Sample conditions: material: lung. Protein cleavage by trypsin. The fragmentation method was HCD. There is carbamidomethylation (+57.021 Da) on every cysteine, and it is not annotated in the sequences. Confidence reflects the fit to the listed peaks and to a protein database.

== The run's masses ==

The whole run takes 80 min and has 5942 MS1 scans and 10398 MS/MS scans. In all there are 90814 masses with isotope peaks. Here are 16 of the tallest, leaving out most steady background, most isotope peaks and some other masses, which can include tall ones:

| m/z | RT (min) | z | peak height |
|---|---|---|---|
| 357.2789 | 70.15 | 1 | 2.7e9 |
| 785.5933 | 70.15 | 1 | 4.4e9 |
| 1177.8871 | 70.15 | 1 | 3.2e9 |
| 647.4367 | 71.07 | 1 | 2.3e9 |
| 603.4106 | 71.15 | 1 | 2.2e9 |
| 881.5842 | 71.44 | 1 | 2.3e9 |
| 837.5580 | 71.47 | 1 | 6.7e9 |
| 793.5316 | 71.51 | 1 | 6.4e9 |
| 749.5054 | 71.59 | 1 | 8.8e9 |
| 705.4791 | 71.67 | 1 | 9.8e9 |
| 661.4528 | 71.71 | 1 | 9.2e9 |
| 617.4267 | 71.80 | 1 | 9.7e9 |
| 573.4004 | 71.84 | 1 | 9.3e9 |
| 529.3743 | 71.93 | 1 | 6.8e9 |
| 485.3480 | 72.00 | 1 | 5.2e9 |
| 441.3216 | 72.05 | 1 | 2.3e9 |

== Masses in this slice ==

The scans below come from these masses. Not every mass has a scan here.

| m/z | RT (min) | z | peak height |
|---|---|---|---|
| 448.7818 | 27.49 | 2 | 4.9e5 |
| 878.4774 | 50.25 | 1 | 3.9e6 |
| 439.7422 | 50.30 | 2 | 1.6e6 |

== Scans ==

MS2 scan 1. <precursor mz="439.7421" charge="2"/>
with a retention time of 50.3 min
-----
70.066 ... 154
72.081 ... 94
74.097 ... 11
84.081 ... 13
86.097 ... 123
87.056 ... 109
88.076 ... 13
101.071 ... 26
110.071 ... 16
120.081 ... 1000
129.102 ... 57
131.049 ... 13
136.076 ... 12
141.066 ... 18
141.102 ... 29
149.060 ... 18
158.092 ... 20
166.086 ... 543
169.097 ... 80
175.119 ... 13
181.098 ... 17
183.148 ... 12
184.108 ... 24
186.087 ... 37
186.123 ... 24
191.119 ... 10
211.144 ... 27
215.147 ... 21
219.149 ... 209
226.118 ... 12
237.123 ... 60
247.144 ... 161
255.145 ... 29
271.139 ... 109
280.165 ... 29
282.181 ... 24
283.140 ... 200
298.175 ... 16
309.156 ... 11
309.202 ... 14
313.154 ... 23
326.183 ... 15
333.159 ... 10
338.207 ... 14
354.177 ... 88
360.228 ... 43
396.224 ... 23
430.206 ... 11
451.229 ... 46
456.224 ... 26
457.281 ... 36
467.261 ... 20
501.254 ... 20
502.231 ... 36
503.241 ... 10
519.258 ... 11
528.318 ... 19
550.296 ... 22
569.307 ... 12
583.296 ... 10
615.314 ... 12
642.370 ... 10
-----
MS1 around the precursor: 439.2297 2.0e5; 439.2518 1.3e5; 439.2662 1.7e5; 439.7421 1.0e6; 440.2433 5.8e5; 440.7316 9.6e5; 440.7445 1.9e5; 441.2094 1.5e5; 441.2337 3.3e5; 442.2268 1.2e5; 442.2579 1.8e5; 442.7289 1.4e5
Peptide call: FVLPANAF
Match probability: 0.98
Interpreted peaks: 70.066: imm P, 72.081: imm V, 86.097: imm L/I, 87.056: imm N, 120.081: imm F, 141.102: int. PA-CO, 158.092: int. AN-CO, 166.086: y1+, 169.097: int. PA, 183.148: int. LP-CO, 186.087: int. AN, 211.144: int. LP, 219.149: a2+, 237.123: y2+, 247.144: b2+, 282.181: int. LPA, 283.140: int. PAN, 354.177: int. PANA, 360.228: b3+, 396.224: int. LPAN, 457.281: b4+, 502.231: y5-NH3+, 519.258: y5+, 528.318: b5+, 615.314: y6-NH3+

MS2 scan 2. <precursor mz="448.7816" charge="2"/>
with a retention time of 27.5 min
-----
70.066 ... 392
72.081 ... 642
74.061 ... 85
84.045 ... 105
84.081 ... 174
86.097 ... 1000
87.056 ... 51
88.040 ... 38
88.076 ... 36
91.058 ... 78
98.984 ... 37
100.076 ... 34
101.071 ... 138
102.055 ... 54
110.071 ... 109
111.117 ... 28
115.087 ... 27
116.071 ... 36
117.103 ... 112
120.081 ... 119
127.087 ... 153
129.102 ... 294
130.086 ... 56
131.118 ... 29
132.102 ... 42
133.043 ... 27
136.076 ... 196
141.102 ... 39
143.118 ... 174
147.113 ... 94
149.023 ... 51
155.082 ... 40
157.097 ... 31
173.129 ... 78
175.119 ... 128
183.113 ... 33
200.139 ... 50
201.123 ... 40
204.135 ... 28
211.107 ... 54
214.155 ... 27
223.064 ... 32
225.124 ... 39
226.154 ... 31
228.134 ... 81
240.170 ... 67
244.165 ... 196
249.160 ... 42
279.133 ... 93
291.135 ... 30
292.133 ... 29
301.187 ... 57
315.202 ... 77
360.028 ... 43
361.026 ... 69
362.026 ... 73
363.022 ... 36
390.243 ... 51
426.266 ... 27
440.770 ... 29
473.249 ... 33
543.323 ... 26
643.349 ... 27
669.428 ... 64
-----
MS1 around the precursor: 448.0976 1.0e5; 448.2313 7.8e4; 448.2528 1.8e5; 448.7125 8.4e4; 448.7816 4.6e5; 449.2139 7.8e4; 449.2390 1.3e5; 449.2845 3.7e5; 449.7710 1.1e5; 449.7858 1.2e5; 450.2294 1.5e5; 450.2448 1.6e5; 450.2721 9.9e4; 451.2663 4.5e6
Peptide call: VQQILAPK
Match probability: 0.35
Interpreted peaks: 70.066: imm P, 72.081: imm V, 84.045: imm Q-NH3, 84.081: imm K-NH3, 86.097: imm L/I, 101.071: imm Q, 129.102: y1-H2O+, 130.086: y1-NH3+, 147.113: y1+, 200.139: a2+, 211.107: b2-NH3+, 226.154: y2-H2O+, 228.134: b2+, 244.165: y2+, 315.202: y3+, 669.428: y6+

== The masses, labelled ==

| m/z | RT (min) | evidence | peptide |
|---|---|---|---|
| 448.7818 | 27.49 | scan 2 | VQQILAPK (only a guess) |
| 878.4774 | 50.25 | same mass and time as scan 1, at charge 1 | FVLPANAF |
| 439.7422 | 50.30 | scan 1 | FVLPANAF |